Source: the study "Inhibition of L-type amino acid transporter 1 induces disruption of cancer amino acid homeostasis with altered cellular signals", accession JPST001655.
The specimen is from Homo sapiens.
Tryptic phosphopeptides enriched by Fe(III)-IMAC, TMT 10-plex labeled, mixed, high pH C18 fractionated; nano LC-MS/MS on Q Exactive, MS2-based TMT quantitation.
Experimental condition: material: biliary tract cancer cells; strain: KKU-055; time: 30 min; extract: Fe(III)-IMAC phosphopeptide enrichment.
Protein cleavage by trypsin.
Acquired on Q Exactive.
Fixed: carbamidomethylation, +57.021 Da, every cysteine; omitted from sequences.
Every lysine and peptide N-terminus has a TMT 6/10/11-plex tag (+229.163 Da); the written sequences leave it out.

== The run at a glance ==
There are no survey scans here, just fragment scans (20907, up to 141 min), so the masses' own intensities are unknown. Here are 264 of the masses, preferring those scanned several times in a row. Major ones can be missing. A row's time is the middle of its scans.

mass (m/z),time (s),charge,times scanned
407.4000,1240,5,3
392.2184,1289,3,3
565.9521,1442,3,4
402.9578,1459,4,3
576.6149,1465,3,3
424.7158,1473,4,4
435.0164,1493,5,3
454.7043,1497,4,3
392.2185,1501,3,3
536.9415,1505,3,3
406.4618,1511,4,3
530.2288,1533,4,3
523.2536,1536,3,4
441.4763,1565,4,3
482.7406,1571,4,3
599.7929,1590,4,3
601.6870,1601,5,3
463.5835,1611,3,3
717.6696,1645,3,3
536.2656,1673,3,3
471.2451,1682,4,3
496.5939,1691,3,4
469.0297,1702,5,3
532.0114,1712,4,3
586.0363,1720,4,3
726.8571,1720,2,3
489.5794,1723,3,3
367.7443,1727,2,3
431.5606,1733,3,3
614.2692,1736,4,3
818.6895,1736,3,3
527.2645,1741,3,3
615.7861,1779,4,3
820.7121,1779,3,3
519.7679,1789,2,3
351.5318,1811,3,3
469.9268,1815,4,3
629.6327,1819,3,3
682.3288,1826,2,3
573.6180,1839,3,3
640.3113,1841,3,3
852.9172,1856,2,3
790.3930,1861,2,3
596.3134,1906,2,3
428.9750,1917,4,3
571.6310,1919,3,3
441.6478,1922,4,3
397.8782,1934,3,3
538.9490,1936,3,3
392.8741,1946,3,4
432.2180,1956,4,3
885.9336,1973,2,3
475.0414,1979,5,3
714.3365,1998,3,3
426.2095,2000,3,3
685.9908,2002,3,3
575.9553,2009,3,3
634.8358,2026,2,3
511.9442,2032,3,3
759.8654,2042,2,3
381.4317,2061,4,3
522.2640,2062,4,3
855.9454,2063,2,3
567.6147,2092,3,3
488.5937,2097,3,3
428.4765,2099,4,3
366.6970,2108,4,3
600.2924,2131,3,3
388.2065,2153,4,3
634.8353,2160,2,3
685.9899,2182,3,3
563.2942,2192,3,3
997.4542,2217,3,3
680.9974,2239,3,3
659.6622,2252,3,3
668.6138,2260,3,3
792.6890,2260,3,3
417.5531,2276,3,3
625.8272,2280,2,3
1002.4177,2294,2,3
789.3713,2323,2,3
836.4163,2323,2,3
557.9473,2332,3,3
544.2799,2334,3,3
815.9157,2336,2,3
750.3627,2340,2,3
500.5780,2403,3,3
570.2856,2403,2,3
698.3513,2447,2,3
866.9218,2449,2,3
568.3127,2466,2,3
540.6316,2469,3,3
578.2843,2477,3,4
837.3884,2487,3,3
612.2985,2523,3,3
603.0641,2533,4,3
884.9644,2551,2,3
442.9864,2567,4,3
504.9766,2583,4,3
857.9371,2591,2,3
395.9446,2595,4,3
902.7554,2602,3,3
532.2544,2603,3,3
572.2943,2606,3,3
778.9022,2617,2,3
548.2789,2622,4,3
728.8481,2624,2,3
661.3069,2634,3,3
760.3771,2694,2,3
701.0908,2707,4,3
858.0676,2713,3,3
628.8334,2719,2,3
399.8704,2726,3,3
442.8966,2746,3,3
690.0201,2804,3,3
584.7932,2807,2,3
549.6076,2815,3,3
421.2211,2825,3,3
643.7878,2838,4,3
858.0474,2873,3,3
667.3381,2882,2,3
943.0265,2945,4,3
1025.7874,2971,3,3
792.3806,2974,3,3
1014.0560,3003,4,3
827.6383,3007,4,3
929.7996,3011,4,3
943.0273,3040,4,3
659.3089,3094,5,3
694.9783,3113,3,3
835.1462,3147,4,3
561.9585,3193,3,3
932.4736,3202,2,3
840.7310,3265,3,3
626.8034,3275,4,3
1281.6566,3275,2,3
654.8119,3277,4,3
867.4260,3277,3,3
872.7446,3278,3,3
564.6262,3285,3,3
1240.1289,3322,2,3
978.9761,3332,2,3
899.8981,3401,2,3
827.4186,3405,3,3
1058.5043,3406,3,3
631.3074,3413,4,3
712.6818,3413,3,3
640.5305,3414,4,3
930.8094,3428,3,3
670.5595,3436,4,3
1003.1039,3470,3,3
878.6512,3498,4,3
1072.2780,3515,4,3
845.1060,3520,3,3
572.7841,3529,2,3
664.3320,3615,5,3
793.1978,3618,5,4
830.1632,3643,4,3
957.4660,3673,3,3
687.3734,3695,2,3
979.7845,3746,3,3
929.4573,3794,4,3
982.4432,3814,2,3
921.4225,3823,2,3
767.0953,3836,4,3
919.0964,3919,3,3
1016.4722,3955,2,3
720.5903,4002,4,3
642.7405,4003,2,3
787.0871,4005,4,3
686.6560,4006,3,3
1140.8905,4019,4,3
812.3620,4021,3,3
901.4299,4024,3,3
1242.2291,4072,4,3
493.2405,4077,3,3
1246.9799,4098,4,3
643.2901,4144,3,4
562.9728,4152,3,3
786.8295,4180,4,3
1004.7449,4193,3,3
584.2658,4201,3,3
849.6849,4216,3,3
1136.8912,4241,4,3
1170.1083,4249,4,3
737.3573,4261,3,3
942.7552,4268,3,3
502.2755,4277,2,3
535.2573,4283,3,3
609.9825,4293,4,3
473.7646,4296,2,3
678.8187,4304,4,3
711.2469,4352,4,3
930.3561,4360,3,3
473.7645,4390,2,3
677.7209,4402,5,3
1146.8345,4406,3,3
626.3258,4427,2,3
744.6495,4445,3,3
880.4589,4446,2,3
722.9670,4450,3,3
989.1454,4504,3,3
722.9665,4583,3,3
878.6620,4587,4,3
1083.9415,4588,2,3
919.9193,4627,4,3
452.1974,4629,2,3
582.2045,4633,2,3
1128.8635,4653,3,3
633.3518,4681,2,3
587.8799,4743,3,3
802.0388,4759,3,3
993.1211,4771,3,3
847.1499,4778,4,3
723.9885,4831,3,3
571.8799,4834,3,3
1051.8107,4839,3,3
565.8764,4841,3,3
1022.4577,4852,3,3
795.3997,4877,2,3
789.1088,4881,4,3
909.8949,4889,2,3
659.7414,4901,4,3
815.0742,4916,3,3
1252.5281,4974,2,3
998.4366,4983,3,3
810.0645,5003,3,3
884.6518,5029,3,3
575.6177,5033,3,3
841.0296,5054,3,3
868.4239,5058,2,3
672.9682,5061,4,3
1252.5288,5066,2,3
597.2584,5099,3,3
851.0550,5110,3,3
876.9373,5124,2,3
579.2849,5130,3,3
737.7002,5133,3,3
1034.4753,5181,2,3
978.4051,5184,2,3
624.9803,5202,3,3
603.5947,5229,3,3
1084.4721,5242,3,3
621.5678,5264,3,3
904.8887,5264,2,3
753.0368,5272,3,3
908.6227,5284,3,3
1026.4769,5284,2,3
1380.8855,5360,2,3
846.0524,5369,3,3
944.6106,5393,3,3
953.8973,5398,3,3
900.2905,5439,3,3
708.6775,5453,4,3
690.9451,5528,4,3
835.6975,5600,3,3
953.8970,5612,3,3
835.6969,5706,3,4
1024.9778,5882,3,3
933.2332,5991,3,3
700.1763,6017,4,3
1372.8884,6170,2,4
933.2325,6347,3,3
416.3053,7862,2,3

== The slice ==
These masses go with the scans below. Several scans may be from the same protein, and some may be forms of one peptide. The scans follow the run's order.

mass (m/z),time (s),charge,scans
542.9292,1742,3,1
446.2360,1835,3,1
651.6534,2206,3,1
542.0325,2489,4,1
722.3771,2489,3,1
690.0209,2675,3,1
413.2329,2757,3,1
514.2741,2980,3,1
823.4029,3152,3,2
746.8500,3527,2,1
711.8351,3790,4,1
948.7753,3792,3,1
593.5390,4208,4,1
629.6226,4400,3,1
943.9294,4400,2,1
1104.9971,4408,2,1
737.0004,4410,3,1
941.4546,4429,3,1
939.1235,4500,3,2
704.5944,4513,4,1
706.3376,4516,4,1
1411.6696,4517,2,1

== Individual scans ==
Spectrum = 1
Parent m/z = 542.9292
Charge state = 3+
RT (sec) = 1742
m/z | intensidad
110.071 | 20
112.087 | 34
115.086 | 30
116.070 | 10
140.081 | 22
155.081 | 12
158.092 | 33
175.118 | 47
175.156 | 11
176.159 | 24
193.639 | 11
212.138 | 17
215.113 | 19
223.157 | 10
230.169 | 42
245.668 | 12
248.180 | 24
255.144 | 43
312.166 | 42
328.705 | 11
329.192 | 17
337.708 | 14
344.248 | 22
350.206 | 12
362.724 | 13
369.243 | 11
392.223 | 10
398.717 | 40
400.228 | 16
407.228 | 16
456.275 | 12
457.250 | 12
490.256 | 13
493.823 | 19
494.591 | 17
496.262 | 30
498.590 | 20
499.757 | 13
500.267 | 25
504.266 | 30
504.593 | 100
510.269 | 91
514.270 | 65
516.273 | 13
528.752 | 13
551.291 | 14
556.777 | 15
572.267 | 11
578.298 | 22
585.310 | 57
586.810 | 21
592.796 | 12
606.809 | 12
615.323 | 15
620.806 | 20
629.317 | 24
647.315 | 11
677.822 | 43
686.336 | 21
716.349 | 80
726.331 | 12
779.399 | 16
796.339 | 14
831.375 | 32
Assigned peaks: 175.118 -> y1+ +R, 329.192 -> y3+ +GP, 400.228 -> y4+ +A, 457.250 -> y5+ +G, 514.270 -> y6+ +G, 585.310 -> y7+ +A, 716.349 -> y8+ +M, 831.375 -> y9+ +D, 193.639 -> b1++ +R, 158.092 -> y1-NH3+, 255.144 -> y2-NH3+, 312.166 -> y3-NH3+, 528.752 -> y11-H3PO4++, 572.267 -> y12-H3PO4++, 456.275 -> b2-NH3+, 407.228 -> b5-H3PO4++, 629.317 -> b11-H3PO4++, 510.269 -> precursor-H3PO4+++, 112.087 -> immonium R-NH3, 230.169 -> intact tag
Candidate: RSS(ph)RDMAGGAGPR [moderate]; alternatively RS(ph)SRDMAGGAGPR [very low]
Protein: Kinesin light chain 2 (KLC2, Q9H0B6)

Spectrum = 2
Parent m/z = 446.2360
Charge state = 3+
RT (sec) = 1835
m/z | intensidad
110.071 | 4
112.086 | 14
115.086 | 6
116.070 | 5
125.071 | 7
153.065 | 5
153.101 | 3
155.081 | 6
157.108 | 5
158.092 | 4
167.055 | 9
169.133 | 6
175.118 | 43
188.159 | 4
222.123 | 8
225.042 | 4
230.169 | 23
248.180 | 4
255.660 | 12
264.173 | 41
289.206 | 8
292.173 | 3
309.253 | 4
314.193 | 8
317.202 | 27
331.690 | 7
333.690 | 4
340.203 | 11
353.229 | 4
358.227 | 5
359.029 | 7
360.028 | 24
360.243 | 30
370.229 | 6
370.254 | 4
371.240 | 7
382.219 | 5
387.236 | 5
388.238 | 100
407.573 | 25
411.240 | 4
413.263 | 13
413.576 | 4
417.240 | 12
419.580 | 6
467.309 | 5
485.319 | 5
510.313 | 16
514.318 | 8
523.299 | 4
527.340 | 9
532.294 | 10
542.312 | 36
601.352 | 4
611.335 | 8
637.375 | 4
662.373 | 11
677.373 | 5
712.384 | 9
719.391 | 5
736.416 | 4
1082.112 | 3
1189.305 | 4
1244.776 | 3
Assigned peaks: 175.118 -> y1+ +R, 527.340 -> y4+ +PVR, 264.173 -> y4++, 317.202 -> b1+ +S, 388.238 -> b2+ +A, 542.312 -> b4+ +PG, 157.108 -> y1-H2O+, 158.092 -> y1-NH3+, 314.193 -> y2-NH3+, 413.263 -> y3-NH3+, 510.313 -> y4-NH3+, 255.660 -> y4-NH3++, 370.229 -> b2-H2O+, 611.335 -> b5-H2O+, 712.384 -> b6-H3PO4+, 289.206 -> a1+, 360.243 -> a2+, 514.318 -> a4+, 413.576 -> precursor-H3PO4+++, 155.081 -> int(PG), 353.229 -> int(PVR), 112.086 -> immonium R-NH3, 230.169 -> intact tag
Candidate: SAPGST(ph)PVRR [moderate]; alternatively SAPGS(ph)TPVRR [very low]
Protein: DNA polymerase epsilon catalytic subunit A (POLE, Q07864)

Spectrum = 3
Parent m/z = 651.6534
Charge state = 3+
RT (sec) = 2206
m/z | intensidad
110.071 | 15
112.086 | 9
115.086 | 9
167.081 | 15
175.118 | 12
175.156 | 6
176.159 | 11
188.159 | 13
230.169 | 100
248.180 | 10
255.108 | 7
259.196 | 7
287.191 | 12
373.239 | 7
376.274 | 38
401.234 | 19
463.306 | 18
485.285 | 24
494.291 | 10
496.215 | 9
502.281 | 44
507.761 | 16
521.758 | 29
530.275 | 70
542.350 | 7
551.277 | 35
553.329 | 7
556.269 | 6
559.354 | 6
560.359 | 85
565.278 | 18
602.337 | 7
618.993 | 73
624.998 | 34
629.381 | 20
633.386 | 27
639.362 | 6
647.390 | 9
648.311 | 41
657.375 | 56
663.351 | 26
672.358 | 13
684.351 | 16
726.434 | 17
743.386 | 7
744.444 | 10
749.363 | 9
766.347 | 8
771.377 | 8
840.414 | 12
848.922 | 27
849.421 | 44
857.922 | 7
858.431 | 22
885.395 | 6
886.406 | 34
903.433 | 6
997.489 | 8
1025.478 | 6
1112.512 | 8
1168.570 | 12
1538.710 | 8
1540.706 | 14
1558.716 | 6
Assigned peaks: 376.274 -> y1+ +K, 463.306 -> y2+ +S, 560.359 -> y3+ +P, 647.390 -> y4+ +S, 744.444 -> y5+ +P, 287.191 -> b1+ +G, 401.234 -> b2+ +N, 530.275 -> b3+ +E, 684.351 -> b5+ +PG, 771.377 -> b6+ +S, 886.406 -> b7+ +D, 521.758 -> b8++ +R, 542.350 -> y3-H2O+, 629.381 -> y4-H2O+, 726.434 -> y5-H2O+, 485.285 -> y7-H3PO4++, 663.351 -> y11-H3PO4++, 1025.478 -> b8-NH3+, 556.269 -> b9-H3PO4++, 648.311 -> b11-H3PO4++, 259.196 -> a1+, 373.239 -> a2+, 502.281 -> a3+, 743.386 -> a6+, 618.993 -> precursor-H3PO4+++, 112.086 -> immonium R-NH3, 230.169 -> intact tag
Candidate: GNEPGSDRS(ph)PSPSK [moderate]; alternatively GNEPGSDRSPS(ph)PSK [very low]
Protein: Regulation of nuclear pre-mRNA domain-containing protein 2 (RPRD2, Q5VT52)

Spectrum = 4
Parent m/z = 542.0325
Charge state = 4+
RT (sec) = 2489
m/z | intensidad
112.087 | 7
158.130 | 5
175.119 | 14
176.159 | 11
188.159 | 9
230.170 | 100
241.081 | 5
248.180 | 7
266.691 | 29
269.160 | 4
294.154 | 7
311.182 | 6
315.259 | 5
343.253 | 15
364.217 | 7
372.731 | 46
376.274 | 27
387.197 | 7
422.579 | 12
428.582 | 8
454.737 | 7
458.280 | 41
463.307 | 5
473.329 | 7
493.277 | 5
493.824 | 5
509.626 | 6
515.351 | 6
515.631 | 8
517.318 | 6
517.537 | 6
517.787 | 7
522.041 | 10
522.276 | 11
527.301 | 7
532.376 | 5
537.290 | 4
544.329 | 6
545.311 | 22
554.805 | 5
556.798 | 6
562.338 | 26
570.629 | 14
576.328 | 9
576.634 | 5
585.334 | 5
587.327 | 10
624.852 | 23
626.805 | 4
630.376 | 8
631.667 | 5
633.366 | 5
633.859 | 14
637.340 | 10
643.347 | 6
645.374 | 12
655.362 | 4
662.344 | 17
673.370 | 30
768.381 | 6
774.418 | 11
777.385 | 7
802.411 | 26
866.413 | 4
Assigned peaks: 376.274 -> y1+ +K, 532.376 -> y2+ +R, 266.691 -> y2++, 372.731 -> y4++ +PD, 343.253 -> b1+ +L, 458.280 -> b2+ +D, 545.311 -> b3+ +S, 673.370 -> b4+ +Q, 802.411 -> b5+ +E, 556.798 -> b8++ +PGR, 515.351 -> y2-NH3+, 630.376 -> y3-NH3+, 364.217 -> y4-NH3++, 633.366 -> y9-H3PO4++, 527.301 -> b3-H2O+, 655.362 -> b4-H2O+, 662.344 -> b10-H3PO4++, 768.381 -> b12-H3PO4++, 315.259 -> a1+, 517.318 -> a3+, 645.374 -> a4+, 774.418 -> a5+, 517.537 -> precursor-H3PO4++++, 311.182 -> int(PGR), 112.087 -> immonium R-NH3, 230.170 -> intact tag, 517.787 -> precursor-H3PO4++++ iso1
Candidate: LDSQEPGRQT(ph)PDRK [very high]
Protein: Uncharacterized protein CXorf38 (CXorf38, Q8TB03)

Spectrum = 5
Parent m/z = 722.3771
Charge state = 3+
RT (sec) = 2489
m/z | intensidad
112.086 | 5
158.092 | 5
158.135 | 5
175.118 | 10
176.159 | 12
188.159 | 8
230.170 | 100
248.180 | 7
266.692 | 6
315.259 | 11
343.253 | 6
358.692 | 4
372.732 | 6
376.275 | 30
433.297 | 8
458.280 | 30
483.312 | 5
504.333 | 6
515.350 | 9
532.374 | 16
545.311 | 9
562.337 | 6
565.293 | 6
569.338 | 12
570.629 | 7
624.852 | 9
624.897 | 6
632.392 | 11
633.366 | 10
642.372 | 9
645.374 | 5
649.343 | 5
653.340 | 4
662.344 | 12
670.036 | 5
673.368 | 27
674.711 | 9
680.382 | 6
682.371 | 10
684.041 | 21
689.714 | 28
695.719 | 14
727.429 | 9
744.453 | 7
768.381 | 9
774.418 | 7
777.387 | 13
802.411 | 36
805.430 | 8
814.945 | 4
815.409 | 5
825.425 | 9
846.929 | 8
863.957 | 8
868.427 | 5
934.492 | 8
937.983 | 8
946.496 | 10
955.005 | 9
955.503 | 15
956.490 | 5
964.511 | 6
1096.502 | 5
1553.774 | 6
Same neutral mass as scan 4, in a different charge state and at about the same time. Shared peaks include scan 4's b2+, b3+, b4+, b5+, y1+, y2+, y2++ and y4++.
Assigned peaks: 376.275 -> y1+ +K, 532.374 -> y2+ +R, 266.692 -> y2++, 744.453 -> y4+ +PD, 372.732 -> y4++, 343.253 -> b1+ +L, 458.280 -> b2+ +D, 545.311 -> b3+ +S, 673.368 -> b4+ +Q, 802.411 -> b5+ +E, 956.490 -> b7+ +PG, 515.350 -> y2-NH3+, 727.429 -> y4-NH3+, 633.366 -> y9-H3PO4++, 805.430 -> y12-H3PO4++, 662.344 -> b10-H3PO4++, 768.381 -> b12-H3PO4++, 315.259 -> a1+, 645.374 -> a4+, 774.418 -> a5+, 689.714 -> precursor-H3PO4+++, 112.086 -> immonium R-NH3, 230.170 -> intact tag
Candidate: LDSQEPGRQT(ph)PDRK [very high]
Protein: Uncharacterized protein CXorf38 (CXorf38, Q8TB03)

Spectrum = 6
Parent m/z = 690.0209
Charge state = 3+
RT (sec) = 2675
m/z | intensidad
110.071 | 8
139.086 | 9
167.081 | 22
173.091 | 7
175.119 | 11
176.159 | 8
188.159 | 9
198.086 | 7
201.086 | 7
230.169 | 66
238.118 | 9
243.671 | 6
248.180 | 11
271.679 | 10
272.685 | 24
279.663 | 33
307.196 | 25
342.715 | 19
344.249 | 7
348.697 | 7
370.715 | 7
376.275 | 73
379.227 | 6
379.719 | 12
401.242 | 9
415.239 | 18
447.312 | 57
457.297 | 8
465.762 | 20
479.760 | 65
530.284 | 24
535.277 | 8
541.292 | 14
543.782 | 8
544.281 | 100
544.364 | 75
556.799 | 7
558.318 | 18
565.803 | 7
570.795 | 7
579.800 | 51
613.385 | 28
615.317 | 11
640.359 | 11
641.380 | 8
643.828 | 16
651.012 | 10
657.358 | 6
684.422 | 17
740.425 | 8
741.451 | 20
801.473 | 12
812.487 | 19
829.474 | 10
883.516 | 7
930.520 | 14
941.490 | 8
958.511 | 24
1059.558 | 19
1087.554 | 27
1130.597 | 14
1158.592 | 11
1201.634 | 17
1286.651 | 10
Assigned peaks: nothing assigned
Candidate: not identified

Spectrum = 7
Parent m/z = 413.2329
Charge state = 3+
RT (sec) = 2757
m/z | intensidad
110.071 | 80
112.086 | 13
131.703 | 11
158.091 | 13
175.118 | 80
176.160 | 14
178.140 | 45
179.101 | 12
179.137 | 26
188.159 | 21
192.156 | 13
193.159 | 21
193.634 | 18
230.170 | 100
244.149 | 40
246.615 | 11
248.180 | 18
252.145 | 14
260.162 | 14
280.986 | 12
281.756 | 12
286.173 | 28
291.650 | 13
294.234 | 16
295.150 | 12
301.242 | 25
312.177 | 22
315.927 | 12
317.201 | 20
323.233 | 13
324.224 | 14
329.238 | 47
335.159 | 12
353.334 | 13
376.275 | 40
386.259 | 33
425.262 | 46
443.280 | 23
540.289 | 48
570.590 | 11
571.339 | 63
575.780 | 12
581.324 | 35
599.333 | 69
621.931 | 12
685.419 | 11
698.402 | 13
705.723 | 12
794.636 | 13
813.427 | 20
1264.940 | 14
Assigned peaks: 175.118 -> y1+ +R, 312.177 -> y2+ +H, 425.262 -> y3+ +L, 540.289 -> y4+ +D, 329.238 -> b1+ +V, 386.259 -> b2+ +G, 443.280 -> b3+ +G, 599.333 -> b5+ +S(-h2o)S, 698.402 -> b6+ +V, 813.427 -> b7+ +D, 158.091 -> y1-NH3+, 295.150 -> y2-NH3+, 581.324 -> b5-H2O+, 301.242 -> a1+, 571.339 -> a5+, 110.071 -> immonium H, 112.086 -> immonium R-NH3, 230.170 -> intact tag
Candidate: VGGS(-h2o)SVDLHR [low]; alternatively VGGSS(-h2o)VDLHR [low]
Protein: Catenin delta-1 (CTNND1, O60716)

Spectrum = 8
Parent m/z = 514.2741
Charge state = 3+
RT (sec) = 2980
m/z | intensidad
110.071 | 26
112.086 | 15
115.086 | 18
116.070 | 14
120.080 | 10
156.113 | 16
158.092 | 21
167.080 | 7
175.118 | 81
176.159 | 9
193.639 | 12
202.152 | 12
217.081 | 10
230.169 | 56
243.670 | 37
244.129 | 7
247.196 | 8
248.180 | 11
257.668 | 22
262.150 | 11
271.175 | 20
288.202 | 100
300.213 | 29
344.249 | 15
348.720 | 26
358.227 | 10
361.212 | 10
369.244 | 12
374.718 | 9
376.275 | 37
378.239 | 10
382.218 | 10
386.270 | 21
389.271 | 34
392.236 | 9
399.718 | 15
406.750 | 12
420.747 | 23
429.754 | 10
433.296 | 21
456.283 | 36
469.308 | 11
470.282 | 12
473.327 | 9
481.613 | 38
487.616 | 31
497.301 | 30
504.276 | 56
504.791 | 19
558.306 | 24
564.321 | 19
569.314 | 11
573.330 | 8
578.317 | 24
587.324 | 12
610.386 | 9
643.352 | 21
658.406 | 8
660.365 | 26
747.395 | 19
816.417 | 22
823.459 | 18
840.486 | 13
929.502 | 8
Assigned peaks: 175.118 -> y1+ +R, 288.202 -> y2+ +I, 504.276 -> y4+ +SE, 660.365 -> y6+ +GV, 747.395 -> y7+ +S, 386.270 -> b1+ +R, 193.639 -> b1++, 257.668 -> b2++ +Q, 158.092 -> y1-NH3+, 271.175 -> y2-NH3+, 244.129 -> y4-NH3++, 816.417 -> y8-H3PO4+, 929.502 -> y9-H3PO4+, 497.301 -> b2-NH3+, 610.386 -> b3-NH3+, 348.720 -> b4-H3PO4++, 392.236 -> b5-H3PO4++, 840.486 -> b6-H3PO4+, 420.747 -> b6-H3PO4++, 470.282 -> b7-H3PO4++, 578.317 -> b9-H3PO4++, 481.613 -> precursor-H3PO4+++, 217.081 -> int(SE), 112.086 -> immonium R-NH3, 230.169 -> intact tag
Candidate: RQLS(ph)SGVSEIR [very high]
Protein: Heat shock protein beta-1 (HSPB1, P04792)

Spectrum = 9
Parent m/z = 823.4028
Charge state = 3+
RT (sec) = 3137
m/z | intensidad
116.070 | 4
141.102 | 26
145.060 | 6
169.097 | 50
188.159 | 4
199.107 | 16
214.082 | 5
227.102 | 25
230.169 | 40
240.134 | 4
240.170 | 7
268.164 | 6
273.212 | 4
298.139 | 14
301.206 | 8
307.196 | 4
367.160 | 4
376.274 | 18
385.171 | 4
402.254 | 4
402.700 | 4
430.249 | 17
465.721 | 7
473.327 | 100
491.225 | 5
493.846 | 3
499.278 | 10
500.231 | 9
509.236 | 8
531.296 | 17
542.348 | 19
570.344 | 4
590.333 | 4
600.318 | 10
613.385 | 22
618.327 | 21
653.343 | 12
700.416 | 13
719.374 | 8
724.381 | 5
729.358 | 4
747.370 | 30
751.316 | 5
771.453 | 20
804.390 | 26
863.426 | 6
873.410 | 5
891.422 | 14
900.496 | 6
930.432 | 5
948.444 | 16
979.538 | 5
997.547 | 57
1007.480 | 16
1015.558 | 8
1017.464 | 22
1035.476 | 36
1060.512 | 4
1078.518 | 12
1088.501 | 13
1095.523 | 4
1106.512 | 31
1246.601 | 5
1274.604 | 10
Assigned peaks: 376.274 -> y1+ +K, 473.327 -> y2+ +P, 1095.523 -> y8+, 301.206 -> b1+ +A, 430.249 -> b2+ +E, 531.296 -> b3+ +T, 618.327 -> b4+ +S, 747.370 -> b5+ +E, 804.390 -> b6+ +G, 891.422 -> b7+ +S, 948.444 -> b8+ +G, 1035.476 -> b9+ +S, 1106.512 -> b10+ +A, 1274.604 -> b12+ +PA, 542.348 -> y3-H3PO4+, 613.385 -> y4-H3PO4+, 307.196 -> y4-H3PO4++, 700.416 -> y5-H3PO4+, 771.453 -> y6-H3PO4+, 900.496 -> y7-H3PO4+, 491.225 -> y7-NH3++, 997.547 -> y8-H3PO4+, 499.278 -> y8-H3PO4++, 600.318 -> b4-H2O+, 729.358 -> b5-H2O+, 873.410 -> b7-H2O+, 930.432 -> b8-H2O+, 1017.464 -> b9-H2O+, 1088.501 -> b10-H2O+, 273.212 -> a1+, 402.254 -> a2+, 590.333 -> a4+, 719.374 -> a5+, 863.426 -> a7+, 1007.480 -> a9+, 1078.518 -> a10+, 1246.601 -> a12+, 141.102 -> int(AP-CO), 145.060 -> int(GS), 169.097 -> int(AP), 199.107 -> int(PE-CO), 227.102 -> int(PE), 240.134 -> int(APA), 268.164 -> int(PAV), 298.139 -> int(PEA), 385.171 -> int(PEAS), 230.169 -> intact tag
Candidate: AETSEGSGSAPAVPEASAS(ph)PK [very high]
Protein: Methyl-CpG-binding protein 2 (MECP2, P51608)

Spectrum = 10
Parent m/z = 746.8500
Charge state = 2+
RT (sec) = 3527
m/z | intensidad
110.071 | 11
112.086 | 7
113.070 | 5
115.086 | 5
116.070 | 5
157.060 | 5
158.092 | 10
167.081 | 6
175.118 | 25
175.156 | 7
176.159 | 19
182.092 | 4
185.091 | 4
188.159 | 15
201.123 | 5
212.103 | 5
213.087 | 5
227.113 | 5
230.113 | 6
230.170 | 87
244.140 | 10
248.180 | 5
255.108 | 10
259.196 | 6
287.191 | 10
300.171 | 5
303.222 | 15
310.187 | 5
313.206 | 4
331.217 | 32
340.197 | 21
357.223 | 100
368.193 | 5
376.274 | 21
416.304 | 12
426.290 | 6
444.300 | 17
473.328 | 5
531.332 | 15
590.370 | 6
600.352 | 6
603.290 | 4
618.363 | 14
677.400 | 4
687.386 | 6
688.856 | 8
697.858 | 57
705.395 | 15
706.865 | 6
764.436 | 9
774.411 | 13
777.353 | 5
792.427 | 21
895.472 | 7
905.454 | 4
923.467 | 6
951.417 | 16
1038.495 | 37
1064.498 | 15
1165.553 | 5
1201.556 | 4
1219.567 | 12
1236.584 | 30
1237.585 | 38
Assigned peaks: 175.118 -> y1+ +R, 331.217 -> b1+ +T, 444.300 -> b2+ +L, 531.332 -> b3+ +S, 618.363 -> b4+ +S, 705.395 -> b5+ +S, 792.427 -> b6+ +S, 923.467 -> b7+ +M, 1038.495 -> b8+ +D, 158.092 -> y1-NH3+, 244.140 -> y2-H3PO4+, 357.223 -> y3-H3PO4+, 603.290 -> y5-H3PO4+, 777.353 -> y7-H3PO4+, 951.417 -> y9-H3PO4+, 1064.498 -> y10-H3PO4+, 426.290 -> b2-H2O+, 600.352 -> b4-H2O+, 687.386 -> b5-H2O+, 774.411 -> b6-H2O+, 905.454 -> b7-H2O+, 303.222 -> a1+, 416.304 -> a2+, 590.370 -> a4+, 677.400 -> a5+, 764.436 -> a6+, 895.472 -> a7+, 697.858 -> precursor-H3PO4++, 201.123 -> int(LS), 112.086 -> immonium R-NH3, 230.170 -> intact tag
Candidate: TLSSSSMDLS(ph)R [very high]
Protein: Kinesin light chain 2 (KLC2, Q9H0B6)

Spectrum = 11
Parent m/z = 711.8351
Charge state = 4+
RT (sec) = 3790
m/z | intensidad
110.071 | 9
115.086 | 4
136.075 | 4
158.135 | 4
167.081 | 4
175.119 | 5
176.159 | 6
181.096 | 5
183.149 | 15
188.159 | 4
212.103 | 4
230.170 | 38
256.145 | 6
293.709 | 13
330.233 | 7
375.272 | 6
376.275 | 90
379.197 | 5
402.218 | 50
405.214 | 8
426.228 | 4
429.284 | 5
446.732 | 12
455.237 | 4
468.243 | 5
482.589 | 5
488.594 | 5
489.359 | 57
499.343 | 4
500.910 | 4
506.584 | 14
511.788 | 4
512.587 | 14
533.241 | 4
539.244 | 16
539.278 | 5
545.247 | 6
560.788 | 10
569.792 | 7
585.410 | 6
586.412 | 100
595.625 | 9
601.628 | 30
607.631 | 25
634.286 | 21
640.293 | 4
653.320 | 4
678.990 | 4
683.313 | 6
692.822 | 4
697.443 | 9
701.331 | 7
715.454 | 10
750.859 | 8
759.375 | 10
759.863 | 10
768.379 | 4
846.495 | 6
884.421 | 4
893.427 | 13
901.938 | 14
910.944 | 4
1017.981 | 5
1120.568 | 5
Assigned peaks: 376.275 -> y1+ +K, 489.359 -> y2+ +L, 586.412 -> y3+ +P, 293.709 -> y3++, 715.454 -> y4+ +E, 846.495 -> y5+ +M, 402.218 -> b2+ +GD, 539.278 -> b3+ +H, 653.320 -> b4+ +N, 405.214 -> b5++ +R, 697.443 -> y4-H2O+, 446.732 -> b6-H3PO4++, 1120.568 -> b8-H3PO4+, 560.788 -> b8-H3PO4++, 110.071 -> immonium H, 230.170 -> intact tag
Candidate: GDHNRT(ph)LDRS(ph)GDLGDMEPLK [very high]
Protein: Catenin delta-1 (CTNND1, O60716)

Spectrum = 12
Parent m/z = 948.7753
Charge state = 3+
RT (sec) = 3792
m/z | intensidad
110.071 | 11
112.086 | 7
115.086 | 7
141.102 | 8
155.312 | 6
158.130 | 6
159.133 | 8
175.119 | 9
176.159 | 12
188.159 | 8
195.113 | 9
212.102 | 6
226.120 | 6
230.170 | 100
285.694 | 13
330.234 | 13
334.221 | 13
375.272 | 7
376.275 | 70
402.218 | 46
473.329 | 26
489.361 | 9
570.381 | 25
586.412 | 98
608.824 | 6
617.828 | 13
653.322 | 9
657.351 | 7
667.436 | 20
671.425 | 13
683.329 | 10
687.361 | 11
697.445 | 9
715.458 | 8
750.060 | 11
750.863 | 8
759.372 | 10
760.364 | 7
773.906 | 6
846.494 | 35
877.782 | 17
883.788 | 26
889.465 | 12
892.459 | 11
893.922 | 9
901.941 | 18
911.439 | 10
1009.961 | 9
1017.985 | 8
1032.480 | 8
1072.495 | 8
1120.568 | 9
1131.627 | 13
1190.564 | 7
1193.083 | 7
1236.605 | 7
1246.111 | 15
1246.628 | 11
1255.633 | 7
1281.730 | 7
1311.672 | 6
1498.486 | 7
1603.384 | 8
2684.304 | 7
The same neutral mass as scan 11, at another charge and at about the same time. Shared peaks include that scan's b2+, b4+, y1+, y2+, y3+, y4+ and y5+.
Assigned peaks: 376.275 -> y1+ +K, 489.361 -> y2+ +L, 586.412 -> y3+ +P, 715.458 -> y4+ +E, 846.494 -> y5+ +M, 1131.627 -> y8+ +LGD, 402.218 -> b2+ +GD, 653.322 -> b4+ +HN, 697.445 -> y4-H2O+, 892.459 -> b6-H3PO4+, 1120.568 -> b8-H3PO4+, 110.071 -> immonium H, 112.086 -> immonium R-NH3, 230.170 -> intact tag
Candidate: GDHNRT(ph)LDRS(ph)GDLGDMEPLK [very high]
Protein: Catenin delta-1 (CTNND1, O60716)

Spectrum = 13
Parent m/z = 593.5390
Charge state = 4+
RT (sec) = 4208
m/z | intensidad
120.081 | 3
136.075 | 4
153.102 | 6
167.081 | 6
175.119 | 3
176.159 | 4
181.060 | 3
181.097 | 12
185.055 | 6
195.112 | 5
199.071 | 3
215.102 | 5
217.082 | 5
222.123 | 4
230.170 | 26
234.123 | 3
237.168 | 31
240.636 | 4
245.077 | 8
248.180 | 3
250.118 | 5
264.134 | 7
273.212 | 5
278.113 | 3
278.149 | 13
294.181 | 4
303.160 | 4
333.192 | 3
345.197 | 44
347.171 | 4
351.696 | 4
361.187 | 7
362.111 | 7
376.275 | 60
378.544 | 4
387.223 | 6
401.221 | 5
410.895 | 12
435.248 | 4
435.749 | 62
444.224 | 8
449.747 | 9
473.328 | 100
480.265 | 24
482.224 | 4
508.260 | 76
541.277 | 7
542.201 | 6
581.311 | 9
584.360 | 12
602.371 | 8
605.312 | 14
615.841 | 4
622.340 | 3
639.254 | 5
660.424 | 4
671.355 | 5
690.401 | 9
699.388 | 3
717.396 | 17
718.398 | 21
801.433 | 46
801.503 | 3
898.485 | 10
Assigned peaks: 376.275 -> y1+ +K, 473.328 -> y2+ +P, 237.168 -> y2++, 602.371 -> y3+ +E, 717.396 -> y4+ +D, 345.197 -> b1+ +D, 508.260 -> b2+ +Y, 605.312 -> b3+ +P, 718.398 -> b4+ +L, 584.360 -> y3-H2O+, 699.388 -> y4-H2O+, 801.433 -> b5-H3PO4+, 898.485 -> b6-H3PO4+, 480.265 -> a2+, 690.401 -> a4+, 195.112 -> int(PP), 215.102 -> int(VD), 217.082 -> int(DE-CO), 245.077 -> int(DE), 362.111 -> int(PPS(ph)), 136.075 -> immonium Y, 230.170 -> intact tag
Candidate: DYPLT(ph)PPPS(ph)PTVDEPK [moderate]; alternatively DYPLT(ph)PPPSPT(ph)VDEPK [very low]
Protein: Intermembrane lipid transfer protein VPS13D (VPS13D, Q5THJ4)

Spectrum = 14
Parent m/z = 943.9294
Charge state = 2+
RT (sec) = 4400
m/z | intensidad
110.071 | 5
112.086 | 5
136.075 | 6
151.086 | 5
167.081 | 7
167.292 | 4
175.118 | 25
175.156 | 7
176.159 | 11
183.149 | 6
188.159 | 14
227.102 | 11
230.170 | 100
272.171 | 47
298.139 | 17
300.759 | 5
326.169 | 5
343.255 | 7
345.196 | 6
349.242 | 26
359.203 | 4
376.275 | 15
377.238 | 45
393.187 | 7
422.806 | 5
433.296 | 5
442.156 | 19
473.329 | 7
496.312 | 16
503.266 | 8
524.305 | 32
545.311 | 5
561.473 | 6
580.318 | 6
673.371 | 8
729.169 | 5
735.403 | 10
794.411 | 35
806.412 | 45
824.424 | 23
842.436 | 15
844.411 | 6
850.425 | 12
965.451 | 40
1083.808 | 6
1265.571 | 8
Assigned peaks: 175.118 -> y1+ +R, 272.171 -> y2+ +P, 359.203 -> y3+ +S, 377.238 -> b1+ +F, 524.305 -> b2+ +F, 735.403 -> b4+ +PN, 850.425 -> b5+ +D, 965.451 -> b6+ +D, 824.424 -> y8-H3PO4+, 1265.571 -> y12-H3PO4+, 349.242 -> a1+, 496.312 -> a2+, 227.102 -> int(PE), 298.139 -> int(PEA), 442.156 -> int(PNDD), 112.086 -> immonium R-NH3, 230.170 -> intact tag
Candidate: FFPNDDPEAVS(ph)SPR [moderate]; alternatively FFPNDDPEAVSS(ph)PR [very low]
Protein: Ribosomal protein S6 kinase delta-1 (RPS6KC1, Q96S38)

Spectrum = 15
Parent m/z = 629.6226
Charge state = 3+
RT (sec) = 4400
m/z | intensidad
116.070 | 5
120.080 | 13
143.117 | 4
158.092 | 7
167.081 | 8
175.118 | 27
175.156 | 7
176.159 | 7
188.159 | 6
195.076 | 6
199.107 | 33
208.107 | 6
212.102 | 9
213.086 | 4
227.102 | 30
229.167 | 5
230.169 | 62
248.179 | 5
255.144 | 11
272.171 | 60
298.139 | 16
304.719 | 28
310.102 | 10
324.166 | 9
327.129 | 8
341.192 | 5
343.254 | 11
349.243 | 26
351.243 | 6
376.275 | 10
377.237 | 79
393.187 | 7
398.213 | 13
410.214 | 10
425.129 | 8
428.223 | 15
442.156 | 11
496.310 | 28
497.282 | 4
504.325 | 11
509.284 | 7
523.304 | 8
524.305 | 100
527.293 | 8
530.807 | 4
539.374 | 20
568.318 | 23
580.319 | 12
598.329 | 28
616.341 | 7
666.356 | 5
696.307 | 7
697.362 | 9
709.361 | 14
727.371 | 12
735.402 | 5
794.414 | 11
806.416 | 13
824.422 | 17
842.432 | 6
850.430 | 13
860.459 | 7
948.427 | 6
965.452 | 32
Assigned peaks: 175.118 -> y1+ +R, 272.171 -> y2+ +P, 696.307 -> y6+, 377.237 -> b1+ +F, 524.305 -> b2+ +F, 735.402 -> b4+ +PN, 850.430 -> b5+ +D, 965.452 -> b6+ +D, 158.092 -> y1-NH3+, 255.144 -> y2-NH3+, 341.192 -> y3-H3PO4+, 428.223 -> y4-H3PO4+, 527.293 -> y5-H3PO4+, 598.329 -> y6-H3PO4+, 727.371 -> y7-H3PO4+, 824.422 -> y8-H3PO4+, 948.427 -> b6-NH3+, 349.243 -> a1+, 496.310 -> a2+, 199.107 -> int(PE-CO), 212.102 -> int(PN), 213.086 -> int(DP), 227.102 -> int(PE), 298.139 -> int(PEA), 327.129 -> int(PND), 442.156 -> int(PNDD), 120.080 -> immonium F, 230.169 -> intact tag
Candidate: FFPNDDPEAVSS(ph)PR [high]
Protein: Ribosomal protein S6 kinase delta-1 (RPS6KC1, Q96S38)

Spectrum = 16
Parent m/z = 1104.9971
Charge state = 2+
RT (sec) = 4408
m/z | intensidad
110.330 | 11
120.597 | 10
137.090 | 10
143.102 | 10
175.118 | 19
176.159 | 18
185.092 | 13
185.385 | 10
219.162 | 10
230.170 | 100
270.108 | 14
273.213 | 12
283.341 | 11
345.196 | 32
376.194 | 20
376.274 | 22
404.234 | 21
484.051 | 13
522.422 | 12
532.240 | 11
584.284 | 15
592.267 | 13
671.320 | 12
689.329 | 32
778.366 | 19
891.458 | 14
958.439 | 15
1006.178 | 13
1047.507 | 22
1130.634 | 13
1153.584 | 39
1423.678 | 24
Assigned peaks: 175.118 -> y1+ +R, 376.194 -> y3+ +NS, 592.267 -> y5+ +SE, 778.366 -> y7+ +SV, 891.458 -> y8+ +L, 1153.584 -> y10+ +YV, 345.196 -> b1+ +D, 689.329 -> b5-H3PO4+, 958.439 -> b8-H3PO4+, 404.234 -> a2+, 270.108 -> int(PGD), 532.240 -> int(PGDYV), 230.170 -> intact tag
Candidate: DSSTS(ph)PGDYVLSVSENSR [low]; alternatively DSS(ph)TSPGDYVLSVSENSR [very low]; alternatively DSST(ph)SPGDYVLSVSENSR [very low]; alternatively DS(ph)STSPGDYVLSVSENSR [very low]
Protein: Adapter molecule crk (CRK, P46108)

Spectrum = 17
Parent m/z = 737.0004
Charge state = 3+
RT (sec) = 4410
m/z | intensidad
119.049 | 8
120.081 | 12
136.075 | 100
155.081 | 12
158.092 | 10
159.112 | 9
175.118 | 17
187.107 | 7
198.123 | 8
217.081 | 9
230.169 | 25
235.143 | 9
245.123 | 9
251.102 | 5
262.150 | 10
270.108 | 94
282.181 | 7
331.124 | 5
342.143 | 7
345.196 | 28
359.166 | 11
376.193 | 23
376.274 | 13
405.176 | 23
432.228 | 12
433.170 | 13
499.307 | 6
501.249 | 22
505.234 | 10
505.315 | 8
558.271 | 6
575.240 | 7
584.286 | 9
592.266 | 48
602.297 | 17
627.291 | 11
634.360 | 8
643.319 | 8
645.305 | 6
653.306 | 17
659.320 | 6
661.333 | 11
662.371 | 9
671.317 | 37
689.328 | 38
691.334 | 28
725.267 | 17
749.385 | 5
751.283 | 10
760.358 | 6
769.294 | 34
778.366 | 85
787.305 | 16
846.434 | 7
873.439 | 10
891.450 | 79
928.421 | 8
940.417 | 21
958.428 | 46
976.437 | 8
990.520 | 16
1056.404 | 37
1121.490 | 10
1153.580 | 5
Assigned peaks: 175.118 -> y1+ +R, 262.150 -> y2+ +S, 376.193 -> y3+ +N, 505.234 -> y4+ +E, 592.266 -> y5+ +S, 691.334 -> y6+ +V, 778.366 -> y7+ +S, 891.450 -> y8+ +L, 990.520 -> y9+ +V, 1153.580 -> y10+ +Y, 345.196 -> b1+ +D, 432.228 -> b2+ +S, 787.305 -> b5+ +S(ph)TS, 1056.404 -> b8+ +PGD, 158.092 -> y1-NH3+, 245.123 -> y2-NH3+, 359.166 -> y3-NH3+, 575.240 -> y5-NH3+, 760.358 -> y7-H2O+, 873.439 -> y8-H2O+, 501.249 -> b3-H3PO4+, 602.297 -> b4-H3PO4+, 689.328 -> b5-H3PO4+, 769.294 -> b5-H2O+, 958.428 -> b8-H3PO4+, 1121.490 -> b9-H3PO4+, 155.081 -> int(PG), 159.112 -> int(SV-CO), 187.107 -> int(SV), 217.081 -> int(SE), 270.108 -> int(PGD), 331.124 -> int(SEN), 433.170 -> int(PGDY), 136.075 -> immonium Y, 230.169 -> intact tag
Candidate: DSS(ph)TSPGDYVLSVSENSR [moderate]; alternatively DSSTS(ph)PGDYVLSVSENSR [very low]; alternatively DSST(ph)SPGDYVLSVSENSR [very low]
Protein: Adapter molecule crk (CRK, P46108)

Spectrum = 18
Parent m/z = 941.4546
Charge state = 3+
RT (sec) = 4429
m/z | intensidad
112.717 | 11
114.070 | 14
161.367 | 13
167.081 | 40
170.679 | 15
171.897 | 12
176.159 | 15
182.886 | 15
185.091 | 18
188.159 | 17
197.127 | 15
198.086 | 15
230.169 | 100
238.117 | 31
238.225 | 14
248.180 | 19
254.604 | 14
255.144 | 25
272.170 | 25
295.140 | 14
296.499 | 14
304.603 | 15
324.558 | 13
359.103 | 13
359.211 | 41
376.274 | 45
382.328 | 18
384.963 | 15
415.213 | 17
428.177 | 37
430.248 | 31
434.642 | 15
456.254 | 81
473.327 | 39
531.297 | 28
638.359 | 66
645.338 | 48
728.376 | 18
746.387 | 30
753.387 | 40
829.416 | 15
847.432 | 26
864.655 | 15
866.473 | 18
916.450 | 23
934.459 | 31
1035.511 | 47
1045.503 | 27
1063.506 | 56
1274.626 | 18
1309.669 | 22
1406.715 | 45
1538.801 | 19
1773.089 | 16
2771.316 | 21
Assigned peaks: 272.170 -> y2+ +PR, 456.254 -> y4+ +PS, 359.211 -> b1+ +E, 430.248 -> b2+ +A, 531.297 -> b3+ +T, 645.338 -> b4+ +N, 746.387 -> b5+ +T, 847.432 -> b6+ +T, 934.459 -> b7+ +S, 1063.506 -> b8+ +E, 255.144 -> y2-NH3+, 638.359 -> y6-H3PO4+, 753.387 -> y7-H3PO4+, 866.473 -> y8-H3PO4+, 1309.669 -> y12-H3PO4+, 1406.715 -> y13-H3PO4+, 728.376 -> b5-H2O+, 829.416 -> b6-H2O+, 916.450 -> b7-H2O+, 1045.503 -> b8-H2O+, 1035.511 -> a8+, 167.081 -> int(PS-H2O), 185.091 -> int(PS), 428.177 -> int(PSQD), 230.169 -> intact tag
Candidate: EATNTTSEPSAPSQDLLDLS(ph)PSPR [high]
Protein: TOM1-like protein 1 (TOM1L1, O75674)

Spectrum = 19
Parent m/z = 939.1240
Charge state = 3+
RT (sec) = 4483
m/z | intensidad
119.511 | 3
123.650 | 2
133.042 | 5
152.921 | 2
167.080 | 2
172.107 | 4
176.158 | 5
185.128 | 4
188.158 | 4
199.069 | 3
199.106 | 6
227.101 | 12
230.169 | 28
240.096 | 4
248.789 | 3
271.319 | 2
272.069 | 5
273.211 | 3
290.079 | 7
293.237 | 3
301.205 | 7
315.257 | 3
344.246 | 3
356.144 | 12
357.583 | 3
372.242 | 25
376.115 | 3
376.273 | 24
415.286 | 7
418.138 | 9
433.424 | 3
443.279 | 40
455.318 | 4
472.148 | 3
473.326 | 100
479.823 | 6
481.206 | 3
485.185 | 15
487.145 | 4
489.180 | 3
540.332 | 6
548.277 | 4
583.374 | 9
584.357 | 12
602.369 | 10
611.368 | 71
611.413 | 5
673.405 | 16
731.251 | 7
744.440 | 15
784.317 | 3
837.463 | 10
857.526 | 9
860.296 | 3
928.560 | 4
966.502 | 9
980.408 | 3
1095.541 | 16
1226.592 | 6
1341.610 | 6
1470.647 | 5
Assigned peaks: 376.273 -> y1+ +K, 473.326 -> y2+ +P, 602.369 -> y3+ +E, 673.405 -> y4+ +A, 744.440 -> y5+ +A, 857.526 -> y6+ +L, 928.560 -> y7+ +A, 301.205 -> b1+ +A, 372.242 -> b2+ +A, 443.279 -> b3+ +A, 540.332 -> b4+ +P, 611.368 -> b5+ +A, 837.463 -> b7+ +PE, 966.502 -> b8+ +E, 1095.541 -> b9+ +E, 1226.592 -> b10+ +M, 1341.610 -> b11+ +D, 1470.647 -> b12+ +E, 455.318 -> y2-H2O+, 584.357 -> y3-H2O+, 273.211 -> a1+, 344.246 -> a2+, 415.286 -> a3+, 583.374 -> a5+, 185.128 -> int(AL), 199.106 -> int(PE-CO), 227.101 -> int(PE), 272.069 -> int(EC-H2O), 290.079 -> int(EC), 356.144 -> int(PEE), 376.115 -> int(EMD), 418.138 -> int(CEQ), 485.185 -> int(PEEE), 731.251 -> int(PEEEMD), 133.042 -> immonium C(cam), 230.169 -> intact tag
Candidate: AAAPAPEEEMDECEQALAAEPK [very high]
Protein: Elongation factor 1-gamma (EEF1G, P26641)

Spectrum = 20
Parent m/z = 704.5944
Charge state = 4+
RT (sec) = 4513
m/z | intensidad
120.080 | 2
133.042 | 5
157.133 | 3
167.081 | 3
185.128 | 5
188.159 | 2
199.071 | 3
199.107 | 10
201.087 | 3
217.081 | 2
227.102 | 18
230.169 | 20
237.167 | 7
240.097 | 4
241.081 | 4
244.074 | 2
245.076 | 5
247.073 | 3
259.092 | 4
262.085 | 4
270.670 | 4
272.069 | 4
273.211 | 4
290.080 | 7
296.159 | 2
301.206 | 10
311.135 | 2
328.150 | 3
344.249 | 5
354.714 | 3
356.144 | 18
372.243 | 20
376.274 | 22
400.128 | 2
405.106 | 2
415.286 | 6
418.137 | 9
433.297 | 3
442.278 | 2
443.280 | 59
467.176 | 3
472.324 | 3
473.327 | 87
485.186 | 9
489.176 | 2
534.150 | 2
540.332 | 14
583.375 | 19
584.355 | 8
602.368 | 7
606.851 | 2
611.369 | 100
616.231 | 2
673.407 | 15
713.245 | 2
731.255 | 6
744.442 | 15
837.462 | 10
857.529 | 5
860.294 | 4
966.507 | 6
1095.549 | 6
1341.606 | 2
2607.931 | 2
Same neutral mass as scan 19, in a different charge state. Recurring here: scan 19's b9+, b11+, y1+, y2+, y3+, y4+, y5+ and y6+.
Assigned peaks: 376.274 -> y1+ +K, 473.327 -> y2+ +P, 237.167 -> y2++, 602.368 -> y3+ +E, 673.407 -> y4+ +A, 744.442 -> y5+ +A, 857.529 -> y6+ +L, 301.206 -> b1+ +A, 372.243 -> b2+ +A, 443.280 -> b3+ +A, 540.332 -> b4+ +P, 611.369 -> b5+ +A, 837.462 -> b7+ +PE, 966.507 -> b8+ +E, 1095.549 -> b9+ +E, 1341.606 -> b11+ +MD, 584.355 -> y3-H2O+, 273.211 -> a1+, 344.249 -> a2+, 415.286 -> a3+, 583.375 -> a5+, 157.133 -> int(AL-CO), 185.128 -> int(AL), 199.107 -> int(PE-CO), 201.087 -> int(AE), 217.081 -> int(DE-CO), 227.102 -> int(PE), 241.081 -> int(EE-H2O), 245.076 -> int(DE), 247.073 -> int(MD), 259.092 -> int(EE), 262.085 -> int(EC-CO), 272.069 -> int(EC-H2O), 290.080 -> int(EC), 356.144 -> int(PEE), 400.128 -> int(CEQ-H2O), 405.106 -> int(DEC), 418.137 -> int(CEQ), 485.186 -> int(PEEE), 489.176 -> int(CEQA), 534.150 -> int(DECE), 731.255 -> int(PEEEMD), 133.042 -> immonium C(cam), 230.169 -> intact tag
Candidate: AAAPAPEEEMDECEQALAAEPK [very high]
Protein: Elongation factor 1-gamma (EEF1G, P26641)

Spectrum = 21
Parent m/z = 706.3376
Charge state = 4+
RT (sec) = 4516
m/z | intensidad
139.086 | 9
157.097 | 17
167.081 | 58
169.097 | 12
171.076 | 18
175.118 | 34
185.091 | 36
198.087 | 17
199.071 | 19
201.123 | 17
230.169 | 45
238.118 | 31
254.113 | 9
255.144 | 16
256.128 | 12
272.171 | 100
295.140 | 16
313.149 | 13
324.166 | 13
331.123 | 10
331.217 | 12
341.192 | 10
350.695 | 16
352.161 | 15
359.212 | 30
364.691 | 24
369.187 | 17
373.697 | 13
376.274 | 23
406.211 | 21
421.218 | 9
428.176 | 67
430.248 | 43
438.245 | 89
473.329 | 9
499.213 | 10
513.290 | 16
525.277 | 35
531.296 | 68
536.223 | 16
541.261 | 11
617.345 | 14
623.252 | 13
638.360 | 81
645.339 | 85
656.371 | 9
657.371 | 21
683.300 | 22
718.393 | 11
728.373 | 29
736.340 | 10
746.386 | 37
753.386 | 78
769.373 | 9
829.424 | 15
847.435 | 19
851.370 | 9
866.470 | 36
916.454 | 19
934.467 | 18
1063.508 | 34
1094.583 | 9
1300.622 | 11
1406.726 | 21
Same neutral mass as scan 18, at another charge. A modification may sit on another residue here, which would move the fragments between the two sites. The peaks in common include scan 18's b2+, b3+, b4+, b5+, b6+, b7+, b8+ and y2+.
Assigned peaks: 175.118 -> y1+ +R, 272.171 -> y2+ +P, 536.223 -> y4+ +PS(ph), 623.252 -> y5+ +S, 736.340 -> y6+ +L, 851.370 -> y7+ +D, 359.212 -> b1+ +E, 430.248 -> b2+ +A, 531.296 -> b3+ +T, 645.339 -> b4+ +N, 746.386 -> b5+ +T, 847.435 -> b6+ +T, 934.467 -> b7+ +S, 1063.508 -> b8+ +E, 255.144 -> y2-NH3+, 341.192 -> y3-H3PO4+, 438.245 -> y4-H3PO4+, 525.277 -> y5-H3PO4+, 638.360 -> y6-H3PO4+, 753.386 -> y7-H3PO4+, 866.470 -> y8-H3PO4+, 1094.583 -> y10-H3PO4+, 1406.726 -> y13-H3PO4+, 513.290 -> b3-H2O+, 728.373 -> b5-H2O+, 829.424 -> b6-H2O+, 916.454 -> b7-H2O+, 1300.622 -> b11-H2O+, 331.217 -> a1+, 617.345 -> a4+, 718.393 -> a5+, 157.097 -> int(PS-CO), 167.081 -> int(PS-H2O), 169.097 -> int(AP), 185.091 -> int(PS), 201.123 -> int(LS), 238.118 -> int(PSA-H2O), 256.128 -> int(PSA), 295.140 -> int(PSQ-H2O), 313.149 -> int(PSQ), 331.123 -> int(SQD), 428.176 -> int(PSQD), 541.261 -> int(PSQDL), 230.169 -> intact tag
Candidate: EATNTTSEPSAPSQDLLDLSPS(ph)PR [very high]
Protein: TOM1-like protein 1 (TOM1L1, O75674)

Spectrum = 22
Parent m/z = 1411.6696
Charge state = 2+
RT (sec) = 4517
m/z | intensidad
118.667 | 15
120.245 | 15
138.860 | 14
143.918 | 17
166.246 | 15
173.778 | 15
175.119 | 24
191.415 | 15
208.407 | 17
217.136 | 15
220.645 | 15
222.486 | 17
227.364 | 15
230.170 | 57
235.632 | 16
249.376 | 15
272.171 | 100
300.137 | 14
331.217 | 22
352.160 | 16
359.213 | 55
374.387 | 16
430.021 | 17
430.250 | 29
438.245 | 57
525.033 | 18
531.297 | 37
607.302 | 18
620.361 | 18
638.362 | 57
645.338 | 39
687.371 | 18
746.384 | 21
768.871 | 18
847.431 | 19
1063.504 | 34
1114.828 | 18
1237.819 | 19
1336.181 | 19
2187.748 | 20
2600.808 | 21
Same neutral mass as scan 21, in a different charge state and at about the same time. Recurring here: that scan's b2+, b3+, b4+, b5+, b6+, b8+, y1+ and y2+.
Assigned peaks: 175.119 -> y1+ +R, 272.171 -> y2+ +P, 359.213 -> b1+ +E, 430.250 -> b2+ +A, 531.297 -> b3+ +T, 645.338 -> b4+ +N, 746.384 -> b5+ +T, 847.431 -> b6+ +T, 1063.504 -> b8+ +SE, 438.245 -> y4-H3PO4+, 638.362 -> y6-H3PO4+, 331.217 -> a1+, 230.170 -> intact tag
Candidate: EATNTTSEPSAPSQDLLDLSPS(ph)PR [high]
Protein: TOM1-like protein 1 (TOM1L1, O75674)

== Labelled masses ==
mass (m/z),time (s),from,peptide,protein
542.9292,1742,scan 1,RSS(ph)RDMAGGAGPR (site uncertain),KLC2
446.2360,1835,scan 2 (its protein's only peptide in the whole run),SAPGST(ph)PVRR (site uncertain),POLE (rests on one peptide)
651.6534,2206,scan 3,GNEPGSDRS(ph)PSPSK (site uncertain),RPRD2
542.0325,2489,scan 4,LDSQEPGRQT(ph)PDRK,CXorf38
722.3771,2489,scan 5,LDSQEPGRQT(ph)PDRK,CXorf38
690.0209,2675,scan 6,unlabelled,-
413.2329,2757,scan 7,VGGS(-h2o)SVDLHR (site uncertain),CTNND1
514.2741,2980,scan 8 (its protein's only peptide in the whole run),RQLS(ph)SGVSEIR,HSPB1 (rests on one peptide)
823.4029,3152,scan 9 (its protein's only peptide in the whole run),AETSEGSGSAPAVPEASAS(ph)PK,MECP2 (rests on one peptide)
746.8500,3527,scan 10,TLSSSSMDLS(ph)R,KLC2
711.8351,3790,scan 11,GDHNRT(ph)LDRS(ph)GDLGDMEPLK,CTNND1
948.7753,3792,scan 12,GDHNRT(ph)LDRS(ph)GDLGDMEPLK,CTNND1
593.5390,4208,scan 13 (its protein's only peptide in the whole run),DYPLT(ph)PPPS(ph)PTVDEPK (site uncertain),VPS13D (rests on one peptide)
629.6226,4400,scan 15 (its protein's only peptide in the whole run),FFPNDDPEAVSS(ph)PR,RPS6KC1 (rests on one peptide)
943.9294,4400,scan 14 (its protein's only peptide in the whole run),FFPNDDPEAVS(ph)SPR (site uncertain),RPS6KC1 (rests on one peptide)
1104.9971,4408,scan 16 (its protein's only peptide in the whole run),DSSTS(ph)PGDYVLSVSENSR (site uncertain),CRK (rests on one peptide)
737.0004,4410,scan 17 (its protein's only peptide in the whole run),DSS(ph)TSPGDYVLSVSENSR (site uncertain),CRK (rests on one peptide)
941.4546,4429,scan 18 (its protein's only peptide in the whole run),EATNTTSEPSAPSQDLLDLS(ph)PSPR,TOM1L1 (rests on one peptide)
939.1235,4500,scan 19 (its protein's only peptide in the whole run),AAAPAPEEEMDECEQALAAEPK,EEF1G (rests on one peptide)
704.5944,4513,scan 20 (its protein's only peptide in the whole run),AAAPAPEEEMDECEQALAAEPK,EEF1G (rests on one peptide)
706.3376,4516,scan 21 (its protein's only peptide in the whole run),EATNTTSEPSAPSQDLLDLSPS(ph)PR,TOM1L1 (rests on one peptide)
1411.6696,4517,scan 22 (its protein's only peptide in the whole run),EATNTTSEPSAPSQDLLDLSPS(ph)PR,TOM1L1 (rests on one peptide)

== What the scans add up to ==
- Scans 1 and 10: 2 peptides of Kinesin light chain 2 (KLC2, Q9H0B6). These scans cover residues 506-518 and 606-616 of its 622 residues.
- Scans 7, 11 and 12: 2 peptides of Catenin delta-1 (CTNND1, O60716). These scans cover residues 265-274 and 911-930 of its 968 residues.